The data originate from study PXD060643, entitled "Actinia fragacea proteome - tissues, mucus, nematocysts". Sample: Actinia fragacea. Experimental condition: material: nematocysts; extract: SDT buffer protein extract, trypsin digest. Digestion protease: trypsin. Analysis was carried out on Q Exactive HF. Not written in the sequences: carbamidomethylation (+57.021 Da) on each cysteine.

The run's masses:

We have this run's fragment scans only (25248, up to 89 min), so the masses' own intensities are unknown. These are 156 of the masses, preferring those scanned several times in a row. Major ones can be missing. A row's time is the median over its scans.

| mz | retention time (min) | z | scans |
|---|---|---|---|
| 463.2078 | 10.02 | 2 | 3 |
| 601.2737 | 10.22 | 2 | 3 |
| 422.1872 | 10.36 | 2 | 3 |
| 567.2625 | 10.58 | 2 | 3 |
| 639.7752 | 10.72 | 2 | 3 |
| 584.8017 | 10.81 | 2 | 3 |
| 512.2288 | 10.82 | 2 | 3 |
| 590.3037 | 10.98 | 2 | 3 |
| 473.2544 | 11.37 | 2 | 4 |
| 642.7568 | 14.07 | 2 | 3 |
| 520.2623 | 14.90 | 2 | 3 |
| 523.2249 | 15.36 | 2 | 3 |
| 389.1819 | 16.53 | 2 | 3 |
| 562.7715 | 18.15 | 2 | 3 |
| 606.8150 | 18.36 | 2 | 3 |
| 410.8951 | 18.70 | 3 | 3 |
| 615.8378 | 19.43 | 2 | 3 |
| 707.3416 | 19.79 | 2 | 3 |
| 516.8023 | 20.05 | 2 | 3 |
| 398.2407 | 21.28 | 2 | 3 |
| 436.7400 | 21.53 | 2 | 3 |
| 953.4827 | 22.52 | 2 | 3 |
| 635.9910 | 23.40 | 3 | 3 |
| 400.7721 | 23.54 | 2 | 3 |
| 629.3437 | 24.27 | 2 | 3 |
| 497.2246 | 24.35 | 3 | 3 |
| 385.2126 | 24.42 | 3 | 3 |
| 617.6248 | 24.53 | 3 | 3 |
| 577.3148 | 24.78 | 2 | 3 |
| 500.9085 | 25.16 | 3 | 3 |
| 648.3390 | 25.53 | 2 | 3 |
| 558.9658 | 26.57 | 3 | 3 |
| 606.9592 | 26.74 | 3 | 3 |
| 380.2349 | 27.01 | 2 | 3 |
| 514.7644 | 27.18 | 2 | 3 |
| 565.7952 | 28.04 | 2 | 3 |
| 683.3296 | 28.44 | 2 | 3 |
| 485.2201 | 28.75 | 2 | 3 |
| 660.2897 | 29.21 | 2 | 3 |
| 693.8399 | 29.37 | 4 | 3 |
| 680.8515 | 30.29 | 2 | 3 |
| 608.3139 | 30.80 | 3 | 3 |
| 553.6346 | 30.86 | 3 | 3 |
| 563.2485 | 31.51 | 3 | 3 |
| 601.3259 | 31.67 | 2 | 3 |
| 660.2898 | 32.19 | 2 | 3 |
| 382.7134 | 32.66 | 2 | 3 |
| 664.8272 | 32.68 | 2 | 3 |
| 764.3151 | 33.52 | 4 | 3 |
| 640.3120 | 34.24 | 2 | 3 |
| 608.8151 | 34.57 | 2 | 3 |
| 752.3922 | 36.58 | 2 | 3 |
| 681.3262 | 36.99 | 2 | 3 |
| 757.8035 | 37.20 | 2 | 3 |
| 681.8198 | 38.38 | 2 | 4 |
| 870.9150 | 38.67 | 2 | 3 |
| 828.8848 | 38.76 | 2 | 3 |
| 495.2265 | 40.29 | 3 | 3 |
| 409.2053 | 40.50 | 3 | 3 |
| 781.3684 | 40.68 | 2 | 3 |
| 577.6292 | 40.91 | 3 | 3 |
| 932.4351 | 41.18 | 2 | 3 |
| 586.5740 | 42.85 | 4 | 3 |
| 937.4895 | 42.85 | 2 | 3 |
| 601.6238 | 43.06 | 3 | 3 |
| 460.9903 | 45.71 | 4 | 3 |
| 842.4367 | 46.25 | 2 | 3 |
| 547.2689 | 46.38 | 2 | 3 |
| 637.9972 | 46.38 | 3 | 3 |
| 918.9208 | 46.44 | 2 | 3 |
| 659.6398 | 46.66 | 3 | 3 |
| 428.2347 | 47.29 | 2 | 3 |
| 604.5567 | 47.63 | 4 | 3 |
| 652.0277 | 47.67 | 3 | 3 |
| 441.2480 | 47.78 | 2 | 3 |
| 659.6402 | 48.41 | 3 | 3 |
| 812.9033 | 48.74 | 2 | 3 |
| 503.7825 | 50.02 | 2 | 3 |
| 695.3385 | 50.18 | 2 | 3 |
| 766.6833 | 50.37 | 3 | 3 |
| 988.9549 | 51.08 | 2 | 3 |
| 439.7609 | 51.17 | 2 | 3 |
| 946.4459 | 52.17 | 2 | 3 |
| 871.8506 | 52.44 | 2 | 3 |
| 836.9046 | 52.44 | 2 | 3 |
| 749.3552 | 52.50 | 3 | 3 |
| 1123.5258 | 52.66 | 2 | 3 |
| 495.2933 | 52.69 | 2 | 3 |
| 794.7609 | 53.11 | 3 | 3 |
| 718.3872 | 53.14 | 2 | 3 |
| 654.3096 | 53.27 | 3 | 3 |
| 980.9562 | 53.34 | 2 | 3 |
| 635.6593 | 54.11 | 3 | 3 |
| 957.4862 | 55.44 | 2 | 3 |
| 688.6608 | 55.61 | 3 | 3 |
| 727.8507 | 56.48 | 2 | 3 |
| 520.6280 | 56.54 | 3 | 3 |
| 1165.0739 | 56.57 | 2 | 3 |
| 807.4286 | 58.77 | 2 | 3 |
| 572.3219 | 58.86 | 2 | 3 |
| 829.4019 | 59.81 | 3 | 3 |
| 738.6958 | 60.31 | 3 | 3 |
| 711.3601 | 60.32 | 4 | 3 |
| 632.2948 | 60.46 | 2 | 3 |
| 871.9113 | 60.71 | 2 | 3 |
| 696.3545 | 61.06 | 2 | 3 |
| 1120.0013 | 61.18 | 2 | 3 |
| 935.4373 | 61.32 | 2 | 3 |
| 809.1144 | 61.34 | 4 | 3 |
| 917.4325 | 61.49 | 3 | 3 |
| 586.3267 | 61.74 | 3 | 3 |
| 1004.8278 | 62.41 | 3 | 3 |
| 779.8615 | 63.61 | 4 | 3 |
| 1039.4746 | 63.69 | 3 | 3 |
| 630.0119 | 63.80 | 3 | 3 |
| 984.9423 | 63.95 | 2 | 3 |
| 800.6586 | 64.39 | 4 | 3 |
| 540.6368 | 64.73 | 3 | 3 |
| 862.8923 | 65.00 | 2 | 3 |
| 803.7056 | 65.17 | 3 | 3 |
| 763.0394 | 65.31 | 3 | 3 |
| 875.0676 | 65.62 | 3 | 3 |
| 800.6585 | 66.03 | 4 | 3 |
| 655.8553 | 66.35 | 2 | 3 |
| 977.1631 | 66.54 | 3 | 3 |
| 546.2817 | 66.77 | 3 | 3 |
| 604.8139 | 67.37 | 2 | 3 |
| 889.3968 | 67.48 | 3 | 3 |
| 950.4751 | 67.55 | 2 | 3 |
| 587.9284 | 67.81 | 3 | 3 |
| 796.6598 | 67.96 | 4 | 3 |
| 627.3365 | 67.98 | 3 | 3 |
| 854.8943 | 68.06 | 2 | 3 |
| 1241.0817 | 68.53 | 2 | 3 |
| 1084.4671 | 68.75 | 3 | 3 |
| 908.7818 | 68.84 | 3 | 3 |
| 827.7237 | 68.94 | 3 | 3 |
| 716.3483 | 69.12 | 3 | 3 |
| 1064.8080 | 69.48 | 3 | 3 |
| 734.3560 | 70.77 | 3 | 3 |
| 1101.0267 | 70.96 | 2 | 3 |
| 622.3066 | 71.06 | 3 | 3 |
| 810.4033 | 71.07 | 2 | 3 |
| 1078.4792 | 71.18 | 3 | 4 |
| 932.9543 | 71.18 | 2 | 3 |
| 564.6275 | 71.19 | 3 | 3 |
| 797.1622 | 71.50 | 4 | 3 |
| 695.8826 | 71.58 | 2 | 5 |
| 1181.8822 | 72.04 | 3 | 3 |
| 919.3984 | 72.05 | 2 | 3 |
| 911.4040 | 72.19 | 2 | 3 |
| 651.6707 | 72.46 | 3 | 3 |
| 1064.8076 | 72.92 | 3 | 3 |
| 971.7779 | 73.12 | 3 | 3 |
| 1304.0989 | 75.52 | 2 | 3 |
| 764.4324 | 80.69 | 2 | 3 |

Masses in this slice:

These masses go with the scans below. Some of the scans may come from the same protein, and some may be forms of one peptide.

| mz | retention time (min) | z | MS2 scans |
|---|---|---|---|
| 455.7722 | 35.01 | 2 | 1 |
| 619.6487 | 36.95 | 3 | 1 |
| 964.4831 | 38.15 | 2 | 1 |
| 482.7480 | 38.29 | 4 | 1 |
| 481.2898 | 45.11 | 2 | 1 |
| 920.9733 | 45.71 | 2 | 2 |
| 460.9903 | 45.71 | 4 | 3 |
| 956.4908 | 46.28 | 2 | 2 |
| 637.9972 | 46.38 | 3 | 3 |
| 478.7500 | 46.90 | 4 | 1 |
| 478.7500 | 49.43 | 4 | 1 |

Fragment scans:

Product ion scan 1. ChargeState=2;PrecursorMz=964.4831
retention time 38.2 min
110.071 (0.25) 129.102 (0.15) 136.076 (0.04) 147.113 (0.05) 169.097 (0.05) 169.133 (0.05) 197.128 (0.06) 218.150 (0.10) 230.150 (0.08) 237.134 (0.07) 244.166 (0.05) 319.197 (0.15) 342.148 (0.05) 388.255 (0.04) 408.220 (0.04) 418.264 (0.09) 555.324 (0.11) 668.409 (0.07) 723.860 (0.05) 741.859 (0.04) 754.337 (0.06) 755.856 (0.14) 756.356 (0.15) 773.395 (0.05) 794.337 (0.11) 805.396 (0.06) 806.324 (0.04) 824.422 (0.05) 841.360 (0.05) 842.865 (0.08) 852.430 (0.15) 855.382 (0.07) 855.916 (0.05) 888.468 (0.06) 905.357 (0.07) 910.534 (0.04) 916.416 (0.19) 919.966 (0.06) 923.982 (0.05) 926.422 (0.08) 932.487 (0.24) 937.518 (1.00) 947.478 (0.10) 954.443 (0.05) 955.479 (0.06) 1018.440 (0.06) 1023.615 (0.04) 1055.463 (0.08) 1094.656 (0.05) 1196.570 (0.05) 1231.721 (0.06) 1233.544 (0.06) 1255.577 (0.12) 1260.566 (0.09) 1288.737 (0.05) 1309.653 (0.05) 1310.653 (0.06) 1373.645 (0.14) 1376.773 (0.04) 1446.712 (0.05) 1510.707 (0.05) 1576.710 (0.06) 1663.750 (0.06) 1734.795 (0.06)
Possible identities:
- GFM[+15.9949]NSSGHAILEIHVTKA (90%)
Source protein: DELTA-actitoxin-Afr1a (B9W5G6, Actinia fragacea)
Ion assignments:
m/z 110.071: H immonium
m/z 218.150: y2
m/z 319.197: y3
m/z 418.264: y4
m/z 555.324: y5
m/z 668.409: y6
m/z 755.856: b14^2
m/z 756.356: b14^2 13C
m/z 805.396: b15^2
m/z 841.360: b9-64
m/z 855.916: b16^2
m/z 905.357: b9
m/z 910.534: y8
m/z 919.966: b17^2
m/z 932.487: parent-64^2
m/z 954.443: b10-64
m/z 955.479: parent-18^2
m/z 1018.440: b10
m/z 1023.615: y9
m/z 1094.656: y10
m/z 1196.570: b12-64
m/z 1231.721: y11
m/z 1260.566: b12
m/z 1288.737: y12
m/z 1309.653: b13-64
m/z 1310.653: b13-64 13C
m/z 1373.645: b13
m/z 1446.712: b14-64
m/z 1510.707: b14

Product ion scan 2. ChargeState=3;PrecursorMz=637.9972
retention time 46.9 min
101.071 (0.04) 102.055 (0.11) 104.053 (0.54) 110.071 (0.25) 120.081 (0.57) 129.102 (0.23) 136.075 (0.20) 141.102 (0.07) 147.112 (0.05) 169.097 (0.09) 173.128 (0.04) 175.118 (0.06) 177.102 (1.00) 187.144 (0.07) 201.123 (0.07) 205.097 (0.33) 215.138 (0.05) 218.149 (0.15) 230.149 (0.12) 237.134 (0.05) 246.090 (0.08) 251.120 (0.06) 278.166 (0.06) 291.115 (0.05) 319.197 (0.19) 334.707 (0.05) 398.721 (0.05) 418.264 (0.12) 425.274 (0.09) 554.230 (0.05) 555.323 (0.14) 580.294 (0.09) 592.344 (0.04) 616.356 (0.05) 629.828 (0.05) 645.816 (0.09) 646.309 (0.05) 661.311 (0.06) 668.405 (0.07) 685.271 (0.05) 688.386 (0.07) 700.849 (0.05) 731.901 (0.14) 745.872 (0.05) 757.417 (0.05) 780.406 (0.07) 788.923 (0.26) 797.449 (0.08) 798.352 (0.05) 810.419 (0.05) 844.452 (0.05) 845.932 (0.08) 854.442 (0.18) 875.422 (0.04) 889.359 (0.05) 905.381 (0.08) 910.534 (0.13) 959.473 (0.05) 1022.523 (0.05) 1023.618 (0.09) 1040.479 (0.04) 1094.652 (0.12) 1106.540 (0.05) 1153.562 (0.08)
Against scan 1, this peptide measures about 15.98 Da lighter. The peaks in common include scan 1's y2, y3, y4, y5, y6, y8, y9 and y10. Shifted by that mass: that scan's b9 to 889.359.
Possible identities:
- GFMNSSGHAILEIHVTKA (99%)
Source protein: DELTA-actitoxin-Afr1a (B9W5G6, Actinia fragacea)
Ion assignments:
m/z 102.055: E immonium
m/z 104.053: M immonium
m/z 110.071: H immonium
m/z 120.081: F immonium
m/z 177.102: a2
m/z 201.123: y2-17
m/z 205.097: b2
m/z 218.149: y2
m/z 230.149: internal TK
m/z 237.134: internal HV
m/z 246.090: internal MN
m/z 278.166: y5^2
m/z 319.197: y3
m/z 334.707: y6^2
m/z 418.264: y4
m/z 555.323: y5
m/z 616.356: y11^2
m/z 668.405: y6
m/z 688.386: y13^2
m/z 731.901: y14^2
m/z 780.406: y15-17^2
m/z 788.923: y15^2
m/z 797.449: y7
m/z 845.932: y16-17^2
m/z 854.442: y16^2
m/z 889.359: b9
m/z 910.534: y8
m/z 1023.618: y9
m/z 1094.652: y10

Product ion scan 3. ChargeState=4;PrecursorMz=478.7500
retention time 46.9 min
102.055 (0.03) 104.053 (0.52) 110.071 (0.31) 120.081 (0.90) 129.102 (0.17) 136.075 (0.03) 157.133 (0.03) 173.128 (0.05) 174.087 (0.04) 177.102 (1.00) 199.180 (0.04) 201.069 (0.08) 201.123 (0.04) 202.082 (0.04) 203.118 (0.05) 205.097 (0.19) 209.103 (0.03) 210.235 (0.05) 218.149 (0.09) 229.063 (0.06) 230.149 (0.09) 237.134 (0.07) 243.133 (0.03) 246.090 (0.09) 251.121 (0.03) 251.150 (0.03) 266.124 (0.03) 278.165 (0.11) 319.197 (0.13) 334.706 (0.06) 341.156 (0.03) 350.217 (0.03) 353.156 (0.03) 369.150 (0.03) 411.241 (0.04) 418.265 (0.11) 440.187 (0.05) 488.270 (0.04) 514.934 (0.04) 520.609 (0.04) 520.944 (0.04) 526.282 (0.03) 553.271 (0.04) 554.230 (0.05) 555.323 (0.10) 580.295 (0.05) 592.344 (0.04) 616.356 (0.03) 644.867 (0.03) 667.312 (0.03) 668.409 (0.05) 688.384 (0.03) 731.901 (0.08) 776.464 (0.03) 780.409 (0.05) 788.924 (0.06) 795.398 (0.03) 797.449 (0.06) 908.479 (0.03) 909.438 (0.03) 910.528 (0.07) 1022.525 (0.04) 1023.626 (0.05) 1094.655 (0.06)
Same neutral mass as scan 2, in a different charge state and at about the same time. Shared peaks include that scan's y6^2, y7, y8, y10, y11^2, y13^2, y14^2 and y15^2.
Possible identities:
- GFMNSSGHAILEIHVTKA (99%)
Source protein: DELTA-actitoxin-Afr1a (B9W5G6, Actinia fragacea)
Ion assignments:
m/z 102.055: E immonium
m/z 104.053: M immonium
m/z 110.071: H immonium
m/z 120.081: F immonium
m/z 174.087: internal NS-28
m/z 177.102: a2
m/z 201.123: y2-17
m/z 202.082: internal NS
m/z 205.097: b2
m/z 209.103: internal HA
m/z 218.149: y2
m/z 230.149: internal TK
m/z 237.134: internal HV
m/z 243.133: internal LE
m/z 246.090: internal MN
m/z 251.150: internal IH
m/z 266.124: internal GHA
m/z 278.165: y5^2
m/z 319.197: y3
m/z 334.706: y6^2
m/z 350.217: internal IHV
m/z 353.156: internal SGHA
m/z 369.150: internal SSGH
m/z 411.241: y11^3
m/z 418.265: y4
m/z 488.270: y14^3
m/z 526.282: y15^3
m/z 555.323: y5
m/z 616.356: y11^2
m/z 644.867: y12^2
m/z 668.409: y6
m/z 688.384: y13^2
m/z 731.901: y14^2
m/z 780.409: y15-17^2
m/z 788.924: y15^2
m/z 797.449: y7
m/z 910.528: y8
m/z 1094.655: y10

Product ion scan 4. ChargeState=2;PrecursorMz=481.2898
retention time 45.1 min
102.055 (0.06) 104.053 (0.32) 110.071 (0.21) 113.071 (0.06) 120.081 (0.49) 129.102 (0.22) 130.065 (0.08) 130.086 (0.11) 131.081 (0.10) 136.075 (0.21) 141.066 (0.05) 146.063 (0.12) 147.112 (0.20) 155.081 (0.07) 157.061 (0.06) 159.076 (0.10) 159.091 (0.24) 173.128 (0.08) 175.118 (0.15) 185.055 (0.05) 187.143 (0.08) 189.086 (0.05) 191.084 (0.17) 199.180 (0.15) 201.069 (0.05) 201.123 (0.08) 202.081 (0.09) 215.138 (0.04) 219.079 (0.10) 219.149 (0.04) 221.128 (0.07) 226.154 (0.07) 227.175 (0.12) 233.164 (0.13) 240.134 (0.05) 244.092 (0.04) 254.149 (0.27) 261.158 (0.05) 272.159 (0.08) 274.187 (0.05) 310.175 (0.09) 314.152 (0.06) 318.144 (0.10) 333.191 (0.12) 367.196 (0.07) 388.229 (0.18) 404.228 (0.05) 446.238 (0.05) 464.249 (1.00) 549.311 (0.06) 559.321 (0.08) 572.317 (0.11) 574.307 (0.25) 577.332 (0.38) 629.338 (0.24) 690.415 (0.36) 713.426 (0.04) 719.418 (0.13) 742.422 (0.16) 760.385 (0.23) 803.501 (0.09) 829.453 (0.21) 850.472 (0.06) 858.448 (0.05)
Possible identities:
- GTILLPGYK (99%)
Source protein: Amyloid beta A4 precursor protein-binding family B member 1-interacting protein-like isoform X1 (LOC116299314, A0A6P8I998, Actinia tenebrosa)
Ion assignments:
m/z 129.102: y1-18
m/z 130.086: y1-17
m/z 131.081: a2
m/z 136.075: Y immonium
m/z 141.066: b2-18
m/z 147.112: y1
m/z 159.076: b2
m/z 254.149: b3-18
m/z 272.159: b3
m/z 310.175: y2
m/z 318.144: internal PGY
m/z 367.196: y3
m/z 446.238: y4-18
m/z 464.249: y4
m/z 577.332: y5
m/z 690.415: y6
m/z 803.501: y7

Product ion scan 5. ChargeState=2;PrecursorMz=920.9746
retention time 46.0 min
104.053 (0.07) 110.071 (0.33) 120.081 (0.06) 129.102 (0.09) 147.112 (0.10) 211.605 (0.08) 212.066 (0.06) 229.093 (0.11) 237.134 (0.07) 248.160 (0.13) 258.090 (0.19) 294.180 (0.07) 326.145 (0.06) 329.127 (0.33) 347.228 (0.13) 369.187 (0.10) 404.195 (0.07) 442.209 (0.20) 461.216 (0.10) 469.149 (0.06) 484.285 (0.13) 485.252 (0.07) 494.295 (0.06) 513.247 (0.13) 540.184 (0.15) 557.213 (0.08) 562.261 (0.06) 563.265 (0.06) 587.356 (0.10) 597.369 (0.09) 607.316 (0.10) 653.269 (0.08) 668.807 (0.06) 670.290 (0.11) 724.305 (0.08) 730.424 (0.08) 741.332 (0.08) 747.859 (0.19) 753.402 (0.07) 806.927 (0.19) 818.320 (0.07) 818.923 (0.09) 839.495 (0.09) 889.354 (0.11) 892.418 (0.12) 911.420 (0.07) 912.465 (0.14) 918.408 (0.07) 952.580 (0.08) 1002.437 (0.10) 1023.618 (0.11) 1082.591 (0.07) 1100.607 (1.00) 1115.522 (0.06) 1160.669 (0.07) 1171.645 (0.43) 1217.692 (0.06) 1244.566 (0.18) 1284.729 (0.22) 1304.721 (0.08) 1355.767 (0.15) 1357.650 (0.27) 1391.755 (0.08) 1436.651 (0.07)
Compared with scan 2, the neutral mass is about 71.04 Da lighter. Shared peaks include scan 2's b9. Moved by the same mass: scan 2's y2 to 147.112 (y1 here), y3 to 248.160 (y2 here), y4 to 347.228 (y3 here), y5 to 484.285 (y4 here), y6 to 597.369 (y5 here).
Possible identities:
- GFMNSSGHAILEIHVTK (99%)
Source protein: DELTA-actitoxin-Afr1a (B9W5G6, Actinia fragacea)
Ion assignments:
m/z 104.053: M immonium
m/z 110.071: H immonium
m/z 120.081: F immonium
m/z 129.102: y1-18
m/z 147.112: y1
m/z 248.160: y2
m/z 347.228: y3
m/z 484.285: y4
m/z 597.369: y5
m/z 747.859: b14^2
m/z 753.402: y14^2
m/z 818.320: b8
m/z 818.923: y15^2
m/z 839.495: y7
m/z 889.354: b9
m/z 912.465: parent-17^2
m/z 952.580: y8
m/z 1002.437: b10
m/z 1023.618: y9
m/z 1115.522: b11
m/z 1160.669: y10
m/z 1217.692: y11
m/z 1244.566: b12
m/z 1304.721: y12
m/z 1357.650: b13
m/z 1391.755: y13

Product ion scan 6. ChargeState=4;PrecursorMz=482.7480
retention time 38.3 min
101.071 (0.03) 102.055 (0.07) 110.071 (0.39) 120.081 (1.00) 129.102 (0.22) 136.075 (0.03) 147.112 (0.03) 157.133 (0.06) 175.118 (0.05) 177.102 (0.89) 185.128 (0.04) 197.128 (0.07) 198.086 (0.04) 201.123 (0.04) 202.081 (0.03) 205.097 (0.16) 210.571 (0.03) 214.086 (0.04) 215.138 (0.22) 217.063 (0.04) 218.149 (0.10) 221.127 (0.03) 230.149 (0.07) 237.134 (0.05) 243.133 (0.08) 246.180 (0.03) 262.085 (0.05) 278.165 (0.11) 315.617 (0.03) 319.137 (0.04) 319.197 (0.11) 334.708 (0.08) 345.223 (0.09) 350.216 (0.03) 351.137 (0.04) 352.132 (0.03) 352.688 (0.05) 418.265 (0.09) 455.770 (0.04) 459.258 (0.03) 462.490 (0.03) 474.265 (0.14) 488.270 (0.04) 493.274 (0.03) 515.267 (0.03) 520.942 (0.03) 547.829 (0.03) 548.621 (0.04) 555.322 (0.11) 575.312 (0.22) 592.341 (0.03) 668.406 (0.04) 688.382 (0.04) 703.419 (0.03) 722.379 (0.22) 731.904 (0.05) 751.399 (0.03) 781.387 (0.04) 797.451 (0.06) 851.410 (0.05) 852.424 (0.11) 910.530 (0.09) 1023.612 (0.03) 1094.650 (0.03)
The same neutral mass as scan 1, in a different charge state and at about the same time. The peaks in common include that scan's y2, y3, y4, y5, y6, y8, y9 and y10.
Possible identities:
- GFM[+15.9949]NSSGHAILEIHVTKA (99%)
Source protein: DELTA-actitoxin-Afr1a (B9W5G6, Actinia fragacea)
Ion assignments:
m/z 102.055: E immonium
m/z 110.071: H immonium
m/z 120.081: F immonium
m/z 157.133: internal AI-28
m/z 177.102: a2
m/z 185.128: internal AI
m/z 201.123: y2-17
m/z 202.081: internal NS
m/z 205.097: b2
m/z 215.138: internal LE-28
m/z 218.149: y2
m/z 230.149: internal TK
m/z 237.134: internal HV
m/z 243.133: internal LE
m/z 262.085: internal M[+15.9949]N
m/z 278.165: y5^2
m/z 319.197: y3
m/z 334.708: y6^2
m/z 350.216: internal IHV
m/z 352.132: b3
m/z 418.265: y4
m/z 455.770: y8^2
m/z 459.258: y13^3
m/z 488.270: y14^3
m/z 493.274: internal LEIH
m/z 547.829: y10^2
m/z 555.322: y5
m/z 668.406: y6
m/z 688.382: y13^2
m/z 731.904: y14^2
m/z 797.451: y7
m/z 910.530: y8
m/z 1023.612: y9
m/z 1094.650: y10

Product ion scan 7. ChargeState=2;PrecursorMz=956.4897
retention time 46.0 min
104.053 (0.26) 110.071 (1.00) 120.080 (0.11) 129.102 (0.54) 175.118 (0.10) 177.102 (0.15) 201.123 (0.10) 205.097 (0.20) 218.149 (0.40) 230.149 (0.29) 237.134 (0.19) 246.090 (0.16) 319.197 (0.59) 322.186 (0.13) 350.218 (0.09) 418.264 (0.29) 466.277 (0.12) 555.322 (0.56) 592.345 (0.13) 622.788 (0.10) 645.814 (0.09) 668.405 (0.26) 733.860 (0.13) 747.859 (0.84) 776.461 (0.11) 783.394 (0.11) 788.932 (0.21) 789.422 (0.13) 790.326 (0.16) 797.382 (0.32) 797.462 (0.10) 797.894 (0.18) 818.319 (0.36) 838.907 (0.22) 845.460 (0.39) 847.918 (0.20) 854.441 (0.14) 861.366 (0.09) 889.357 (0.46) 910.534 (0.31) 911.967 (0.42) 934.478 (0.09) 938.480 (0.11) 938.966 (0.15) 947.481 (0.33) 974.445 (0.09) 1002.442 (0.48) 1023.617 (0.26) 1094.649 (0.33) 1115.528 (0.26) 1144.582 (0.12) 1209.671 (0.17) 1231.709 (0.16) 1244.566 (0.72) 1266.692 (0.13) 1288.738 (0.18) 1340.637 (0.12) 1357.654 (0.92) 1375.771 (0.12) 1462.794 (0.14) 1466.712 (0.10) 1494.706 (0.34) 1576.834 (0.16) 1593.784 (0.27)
The same neutral mass as scan 2, at another charge. The peaks in common include scan 2's y4, y5, y6, y8, y9, y10, y15^2 and y16^2.
Possible identities:
- GFMNSSGHAILEIHVTKA (99%)
Source protein: DELTA-actitoxin-Afr1a (B9W5G6, Actinia fragacea)
Ion assignments:
m/z 104.053: M immonium
m/z 110.071: H immonium
m/z 120.080: F immonium
m/z 177.102: a2
m/z 201.123: y2-17
m/z 205.097: b2
m/z 218.149: y2
m/z 230.149: internal TK
m/z 237.134: internal HV
m/z 246.090: internal MN
m/z 319.197: y3
m/z 322.186: internal HAI
m/z 350.218: internal IHV
m/z 418.264: y4
m/z 466.277: internal HVTK
m/z 555.322: y5
m/z 622.788: b12^2
m/z 668.405: y6
m/z 747.859: b14^2
m/z 788.932: y15^2
m/z 790.326: a8
m/z 818.319: b8
m/z 838.907: b16-18^2
m/z 847.918: b16^2
m/z 854.441: y16^2
m/z 861.366: a9
m/z 889.357: b9
m/z 910.534: y8
m/z 911.967: b17^2
m/z 947.481: parent-18^2
m/z 974.445: a10
m/z 1002.442: b10
m/z 1023.617: y9
m/z 1094.649: y10
m/z 1115.528: b11
m/z 1231.709: y11
m/z 1244.566: b12
m/z 1288.738: y12
m/z 1340.637: b13-17
m/z 1357.654: b13
m/z 1375.771: y13
m/z 1462.794: y14
m/z 1466.712: a14
m/z 1494.706: b14
m/z 1576.834: y15
m/z 1593.784: b15

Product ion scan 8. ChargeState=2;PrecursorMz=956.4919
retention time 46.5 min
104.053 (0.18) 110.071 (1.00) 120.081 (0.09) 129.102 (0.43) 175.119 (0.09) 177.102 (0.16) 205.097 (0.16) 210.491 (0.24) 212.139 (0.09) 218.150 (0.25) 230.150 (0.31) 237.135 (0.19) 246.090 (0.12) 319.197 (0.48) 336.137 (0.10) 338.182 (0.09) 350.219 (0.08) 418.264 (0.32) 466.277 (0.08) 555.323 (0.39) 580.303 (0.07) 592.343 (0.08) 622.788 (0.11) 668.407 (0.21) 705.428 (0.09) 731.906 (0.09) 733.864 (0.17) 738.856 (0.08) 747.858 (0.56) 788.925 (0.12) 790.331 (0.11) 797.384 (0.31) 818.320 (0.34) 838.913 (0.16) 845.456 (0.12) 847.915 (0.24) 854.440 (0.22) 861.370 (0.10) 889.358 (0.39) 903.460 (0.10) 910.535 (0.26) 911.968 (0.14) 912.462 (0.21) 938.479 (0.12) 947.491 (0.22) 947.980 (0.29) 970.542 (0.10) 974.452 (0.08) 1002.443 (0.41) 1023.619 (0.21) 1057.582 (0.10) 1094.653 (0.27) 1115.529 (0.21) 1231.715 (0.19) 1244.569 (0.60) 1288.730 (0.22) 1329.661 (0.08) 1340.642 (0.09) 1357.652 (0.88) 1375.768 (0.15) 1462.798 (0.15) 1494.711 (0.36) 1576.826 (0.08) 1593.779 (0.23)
The same neutral mass as scan 2, in a different charge state and at about the same time. Recurring here: that scan's y5, y6, y8, y9, y10, y14^2, y15^2 and y16^2.
Possible identities:
- GFMNSSGHAILEIHVTKA (99%)
Source protein: DELTA-actitoxin-Afr1a (B9W5G6, Actinia fragacea)
Ion assignments:
m/z 104.053: M immonium
m/z 110.071: H immonium
m/z 120.081: F immonium
m/z 177.102: a2
m/z 205.097: b2
m/z 212.139: internal TK-18
m/z 218.150: y2
m/z 230.150: internal TK
m/z 237.135: internal HV
m/z 246.090: internal MN
m/z 319.197: y3
m/z 336.137: b3
m/z 338.182: internal HVT
m/z 350.219: internal IHV
m/z 418.264: y4
m/z 466.277: internal HVTK
m/z 555.323: y5
m/z 622.788: b12^2
m/z 668.407: y6
m/z 731.906: y14^2
m/z 738.856: b14-18^2
m/z 747.858: b14^2
m/z 788.925: y15^2
m/z 790.331: a8
m/z 797.384: b15^2
m/z 818.320: b8
m/z 838.913: b16-18^2
m/z 847.915: b16^2
m/z 854.440: y16^2
m/z 861.370: a9
m/z 889.358: b9
m/z 903.460: b17-17^2
m/z 910.535: y8
m/z 911.968: b17^2
m/z 912.462: b17^2 13C
m/z 947.491: parent-18^2
m/z 947.980: parent-17^2
m/z 974.452: a10
m/z 1002.443: b10
m/z 1023.619: y9
m/z 1094.653: y10
m/z 1115.529: b11
m/z 1231.715: y11
m/z 1244.569: b12
m/z 1288.730: y12
m/z 1329.661: a13
m/z 1340.642: b13-17
m/z 1357.652: b13
m/z 1375.768: y13
m/z 1462.798: y14
m/z 1494.711: b14
m/z 1576.826: y15
m/z 1593.779: b15

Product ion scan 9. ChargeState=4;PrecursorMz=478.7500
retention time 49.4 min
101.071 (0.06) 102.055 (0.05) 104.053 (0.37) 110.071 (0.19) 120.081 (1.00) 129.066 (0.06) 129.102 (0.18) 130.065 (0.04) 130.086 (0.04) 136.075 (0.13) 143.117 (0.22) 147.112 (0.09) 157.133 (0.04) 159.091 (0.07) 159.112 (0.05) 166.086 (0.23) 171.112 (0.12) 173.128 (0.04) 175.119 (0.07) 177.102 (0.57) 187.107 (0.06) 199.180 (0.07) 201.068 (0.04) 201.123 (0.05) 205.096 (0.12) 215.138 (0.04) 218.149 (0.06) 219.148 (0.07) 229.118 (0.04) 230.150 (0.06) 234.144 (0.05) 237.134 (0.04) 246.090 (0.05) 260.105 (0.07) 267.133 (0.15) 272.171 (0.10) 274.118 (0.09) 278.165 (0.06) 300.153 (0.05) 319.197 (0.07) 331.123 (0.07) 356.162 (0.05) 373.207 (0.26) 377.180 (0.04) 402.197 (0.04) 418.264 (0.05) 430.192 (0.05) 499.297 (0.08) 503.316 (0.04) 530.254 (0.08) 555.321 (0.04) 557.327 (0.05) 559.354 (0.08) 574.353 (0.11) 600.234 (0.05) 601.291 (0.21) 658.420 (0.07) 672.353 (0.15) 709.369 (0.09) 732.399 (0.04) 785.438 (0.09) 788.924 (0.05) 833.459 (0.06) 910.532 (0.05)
Same precursor as scan 3, but 3 min later. Recurring here: that scan's b2, y2, y3, y4, y5, y5^2, y8 and y15^2.
Possible identities:
- GFMNSSGHAILEIHVTKA (90%)
Source protein: DELTA-actitoxin-Afr1a (B9W5G6, Actinia fragacea)
Ion assignments:
m/z 102.055: E immonium
m/z 104.053: M immonium
m/z 110.071: H immonium
m/z 120.081: F immonium
m/z 177.102: a2
m/z 201.123: y2-17
m/z 205.096: b2
m/z 218.149: y2
m/z 278.165: y5^2
m/z 319.197: y3
m/z 418.264: y4
m/z 555.321: y5
m/z 788.924: y15^2
m/z 910.532: y8
Probable second peptide in the scan: GLLDAIPEK (2+), giving y1 147.112, b2 171.112, y3 373.207, y5 557.327, y6 672.353, y7 785.438

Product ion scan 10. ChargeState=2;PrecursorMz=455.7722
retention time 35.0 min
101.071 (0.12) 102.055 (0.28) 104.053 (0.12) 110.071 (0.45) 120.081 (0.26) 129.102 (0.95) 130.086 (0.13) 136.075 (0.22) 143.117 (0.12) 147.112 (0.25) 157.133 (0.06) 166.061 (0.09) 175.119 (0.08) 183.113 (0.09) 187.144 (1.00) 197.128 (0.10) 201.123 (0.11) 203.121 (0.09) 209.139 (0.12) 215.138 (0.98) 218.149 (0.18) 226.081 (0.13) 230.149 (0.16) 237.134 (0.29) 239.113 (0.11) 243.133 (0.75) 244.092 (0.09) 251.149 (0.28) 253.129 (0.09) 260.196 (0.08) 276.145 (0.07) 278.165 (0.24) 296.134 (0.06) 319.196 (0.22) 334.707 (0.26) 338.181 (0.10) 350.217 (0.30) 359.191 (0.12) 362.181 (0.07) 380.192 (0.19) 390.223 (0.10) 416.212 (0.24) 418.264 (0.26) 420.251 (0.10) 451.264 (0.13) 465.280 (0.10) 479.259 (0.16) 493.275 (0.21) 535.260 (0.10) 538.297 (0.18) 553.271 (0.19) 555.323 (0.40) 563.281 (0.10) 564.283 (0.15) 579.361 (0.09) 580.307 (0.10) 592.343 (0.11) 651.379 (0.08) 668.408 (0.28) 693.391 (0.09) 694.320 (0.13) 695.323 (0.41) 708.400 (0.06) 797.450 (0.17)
Relative to scan 7, the neutral mass is about 1001.43 Da lighter. The peaks in common include scan 7's y2, y3, y4, y5 and y6. Moved by the same mass: scan 7's b12 to 243.133 (b2 here), b14 to 493.275 (b4 here), b15 to 592.343 (b5 here).
Possible identities:
- LEIHVTKA (99%)
Source protein: DELTA-actitoxin-Afr1a (B9W5G6, Actinia fragacea)
Ion assignments:
m/z 102.055: E immonium
m/z 110.071: H immonium
m/z 201.123: y2-17
m/z 215.138: a2
m/z 218.149: y2
m/z 243.133: b2
m/z 278.165: y5^2
m/z 319.196: y3
m/z 334.707: y6^2
m/z 338.181: internal HVT
m/z 350.217: internal IHV
m/z 362.181: internal EIH-18
m/z 380.192: internal EIH
m/z 390.223: y7-18^2
m/z 418.264: y4
m/z 451.264: internal IHVT
m/z 465.280: a4
m/z 479.259: internal EIHV
m/z 493.275: b4
m/z 538.297: y5-17
m/z 555.323: y5
m/z 592.343: b5
m/z 651.379: y6-17
m/z 668.408: y6
m/z 693.391: b6
m/z 797.450: y7

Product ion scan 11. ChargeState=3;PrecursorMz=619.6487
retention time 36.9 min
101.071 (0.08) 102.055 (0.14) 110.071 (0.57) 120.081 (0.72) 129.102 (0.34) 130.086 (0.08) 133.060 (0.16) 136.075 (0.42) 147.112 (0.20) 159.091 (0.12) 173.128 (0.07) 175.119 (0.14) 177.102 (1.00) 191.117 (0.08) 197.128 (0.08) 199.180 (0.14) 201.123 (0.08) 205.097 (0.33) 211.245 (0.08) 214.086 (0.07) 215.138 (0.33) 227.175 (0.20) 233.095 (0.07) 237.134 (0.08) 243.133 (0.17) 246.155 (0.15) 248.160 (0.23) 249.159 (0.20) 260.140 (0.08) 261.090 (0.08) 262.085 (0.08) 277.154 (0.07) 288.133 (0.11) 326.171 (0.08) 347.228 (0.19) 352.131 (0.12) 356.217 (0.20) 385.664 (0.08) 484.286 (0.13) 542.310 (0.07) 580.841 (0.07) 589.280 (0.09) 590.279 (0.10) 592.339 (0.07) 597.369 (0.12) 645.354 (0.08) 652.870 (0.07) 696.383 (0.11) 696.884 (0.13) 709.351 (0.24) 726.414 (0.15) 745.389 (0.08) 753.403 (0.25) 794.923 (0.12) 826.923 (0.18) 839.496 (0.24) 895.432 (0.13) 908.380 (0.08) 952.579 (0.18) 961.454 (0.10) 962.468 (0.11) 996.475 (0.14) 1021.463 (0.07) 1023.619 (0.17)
Relative to scan 5, the neutral mass is about 15.99 Da heavier. Shared peaks include scan 5's y2, y3, y4, y5, y7, y8, y9 and y14^2. Moved by the same mass, divided by the ion's charge: that scan's y15^2 to 826.923.
Possible identities:
- GFM[+15.9949]NSSGHAILEIHVTK (99%)
Source protein: DELTA-actitoxin-Afr1a (B9W5G6, Actinia fragacea)
Ion assignments:
m/z 102.055: E immonium
m/z 110.071: H immonium
m/z 120.081: F immonium
m/z 129.102: y1-18
m/z 130.086: y1-17
m/z 147.112: y1
m/z 173.128: internal VT-28
m/z 177.102: a2
m/z 199.180: internal IL-28
m/z 201.123: internal VT
m/z 205.097: b2
m/z 215.138: internal LE-28
m/z 227.175: internal IL
m/z 237.134: internal HV
m/z 243.133: internal LE
m/z 248.160: y2
m/z 262.085: internal M[+15.9949]N
m/z 288.133: b3-64
m/z 347.228: y3
m/z 352.131: b3
m/z 356.217: internal ILE
m/z 484.286: y4
m/z 580.841: y10^2
m/z 597.369: y5
m/z 652.870: y12^2
m/z 696.383: y13^2
m/z 696.884: y13^2 13C
m/z 726.414: y6
m/z 753.403: y14^2
m/z 794.923: y15-64^2
m/z 826.923: y15^2
m/z 839.496: y7
m/z 952.579: y8
m/z 1023.619: y9

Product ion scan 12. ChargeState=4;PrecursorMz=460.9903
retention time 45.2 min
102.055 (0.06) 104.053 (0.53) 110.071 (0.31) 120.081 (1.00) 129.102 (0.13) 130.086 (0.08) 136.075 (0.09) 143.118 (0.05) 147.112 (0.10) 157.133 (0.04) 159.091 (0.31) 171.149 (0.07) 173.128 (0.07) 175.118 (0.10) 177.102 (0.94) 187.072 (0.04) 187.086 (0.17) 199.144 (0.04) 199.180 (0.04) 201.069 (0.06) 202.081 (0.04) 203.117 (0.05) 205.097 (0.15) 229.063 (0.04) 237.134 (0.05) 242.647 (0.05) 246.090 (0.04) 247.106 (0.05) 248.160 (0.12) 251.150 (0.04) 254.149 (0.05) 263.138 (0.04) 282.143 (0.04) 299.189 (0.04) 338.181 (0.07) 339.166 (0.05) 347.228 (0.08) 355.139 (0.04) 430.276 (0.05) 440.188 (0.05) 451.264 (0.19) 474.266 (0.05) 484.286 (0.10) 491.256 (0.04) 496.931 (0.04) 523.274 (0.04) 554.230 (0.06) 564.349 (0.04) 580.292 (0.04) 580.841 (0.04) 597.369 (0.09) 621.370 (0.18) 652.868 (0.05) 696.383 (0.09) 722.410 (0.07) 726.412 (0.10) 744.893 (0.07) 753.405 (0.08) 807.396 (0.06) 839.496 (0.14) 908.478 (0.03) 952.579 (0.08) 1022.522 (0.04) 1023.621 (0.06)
The same neutral mass as scan 5, in a different charge state. The peaks in common include scan 5's y2, y3, y4, y5, y7, y8, y9 and y14^2.
Possible identities:
- GFMNSSGHAILEIHVTK (99%)
Source protein: DELTA-actitoxin-Afr1a (B9W5G6, Actinia fragacea)
Ion assignments:
m/z 102.055: E immonium
m/z 104.053: M immonium
m/z 110.071: H immonium
m/z 120.081: F immonium
m/z 129.102: y1-18
m/z 130.086: y1-17
m/z 147.112: y1
m/z 177.102: a2
m/z 187.086: b2-18
m/z 202.081: internal NS
m/z 205.097: b2
m/z 237.134: internal HV
m/z 242.647: y4^2
m/z 246.090: internal MN
m/z 248.160: y2
m/z 251.150: internal IH
m/z 299.189: y5^2
m/z 338.181: internal HVT
m/z 347.228: y3
m/z 451.264: internal IHVT
m/z 484.286: y4
m/z 580.841: y10^2
m/z 597.369: y5
m/z 652.868: y12^2
m/z 696.383: y13^2
m/z 726.412: y6
m/z 744.893: y14-17^2
m/z 753.405: y14^2
m/z 839.496: y7
m/z 952.579: y8
m/z 1023.621: y9

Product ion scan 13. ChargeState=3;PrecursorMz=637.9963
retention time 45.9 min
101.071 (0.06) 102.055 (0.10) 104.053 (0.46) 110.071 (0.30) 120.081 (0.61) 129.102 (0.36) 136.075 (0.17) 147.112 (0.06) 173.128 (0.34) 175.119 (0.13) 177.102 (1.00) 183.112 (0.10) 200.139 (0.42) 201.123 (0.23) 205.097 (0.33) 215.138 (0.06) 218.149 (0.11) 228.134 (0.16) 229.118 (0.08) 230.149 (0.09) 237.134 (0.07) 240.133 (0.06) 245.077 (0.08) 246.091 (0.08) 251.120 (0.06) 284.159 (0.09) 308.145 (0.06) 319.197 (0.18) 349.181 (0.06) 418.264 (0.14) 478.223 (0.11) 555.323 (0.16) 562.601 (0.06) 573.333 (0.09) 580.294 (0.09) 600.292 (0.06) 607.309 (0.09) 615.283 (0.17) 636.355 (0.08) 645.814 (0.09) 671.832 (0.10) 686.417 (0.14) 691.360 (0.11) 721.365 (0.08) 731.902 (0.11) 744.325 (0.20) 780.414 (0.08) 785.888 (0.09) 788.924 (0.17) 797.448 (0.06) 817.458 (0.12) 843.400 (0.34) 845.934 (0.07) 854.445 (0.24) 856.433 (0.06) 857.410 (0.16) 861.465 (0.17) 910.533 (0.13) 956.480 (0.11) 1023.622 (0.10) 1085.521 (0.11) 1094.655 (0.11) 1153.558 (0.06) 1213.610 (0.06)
Same neutral mass as scan 8, at another charge. Recurring here: that scan's y4, y5, y8, y9, y10, y14^2, y15^2 and y16^2.
Possible identities:
- GFMNSSGHAILEIHVTKA (99%)
Source protein: DELTA-actitoxin-Afr1a (B9W5G6, Actinia fragacea)
Ion assignments:
m/z 102.055: E immonium
m/z 104.053: M immonium
m/z 110.071: H immonium
m/z 120.081: F immonium
m/z 177.102: a2
m/z 200.139: y2-18
m/z 201.123: y2-17
m/z 205.097: b2
m/z 218.149: y2
m/z 230.149: internal TK
m/z 237.134: internal HV
m/z 246.091: internal MN
m/z 308.145: a3
m/z 319.197: y3
m/z 418.264: y4
m/z 555.323: y5
m/z 636.355: y12-17^2
m/z 731.902: y14^2
m/z 788.924: y15^2
m/z 797.448: y7
m/z 845.934: y16-17^2
m/z 854.445: y16^2
m/z 910.533: y8
m/z 1023.622: y9
m/z 1094.655: y10

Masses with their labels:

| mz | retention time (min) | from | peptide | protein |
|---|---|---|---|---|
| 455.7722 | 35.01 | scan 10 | LEIHVTKA | DELTA-actitoxin-Afr1a (B9W5G6) |
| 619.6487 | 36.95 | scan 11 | GFM[+15.9949]NSSGHAILEIHVTK | DELTA-actitoxin-Afr1a (B9W5G6) |
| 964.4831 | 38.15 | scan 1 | GFM[+15.9949]NSSGHAILEIHVTKA | DELTA-actitoxin-Afr1a (B9W5G6) |
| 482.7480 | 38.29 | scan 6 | GFM[+15.9949]NSSGHAILEIHVTKA | DELTA-actitoxin-Afr1a (B9W5G6) |
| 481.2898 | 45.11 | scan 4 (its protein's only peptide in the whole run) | GTILLPGYK | Amyloid beta A4 precursor protein-binding family B member 1-interacting protein-like isoform X1 (A0A6P8I998) (rests on one peptide) |
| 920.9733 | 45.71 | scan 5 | GFMNSSGHAILEIHVTK | DELTA-actitoxin-Afr1a (B9W5G6) |
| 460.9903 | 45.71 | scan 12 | GFMNSSGHAILEIHVTK | DELTA-actitoxin-Afr1a (B9W5G6) |
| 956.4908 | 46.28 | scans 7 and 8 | GFMNSSGHAILEIHVTKA | DELTA-actitoxin-Afr1a (B9W5G6) |
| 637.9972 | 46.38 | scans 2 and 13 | GFMNSSGHAILEIHVTKA | DELTA-actitoxin-Afr1a (B9W5G6) |
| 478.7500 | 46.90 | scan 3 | GFMNSSGHAILEIHVTKA | DELTA-actitoxin-Afr1a (B9W5G6) |
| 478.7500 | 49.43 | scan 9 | GFMNSSGHAILEIHVTKA | DELTA-actitoxin-Afr1a (B9W5G6) |

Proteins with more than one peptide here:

- Scans 1, 2, 3, 5, 6, 7, 8, 9, 10, 11, 12 and 13: 3 peptides of DELTA-actitoxin-Afr1a (B9W5G6, Actinia fragacea). These scans cover residues 162-179 of its 179 residues.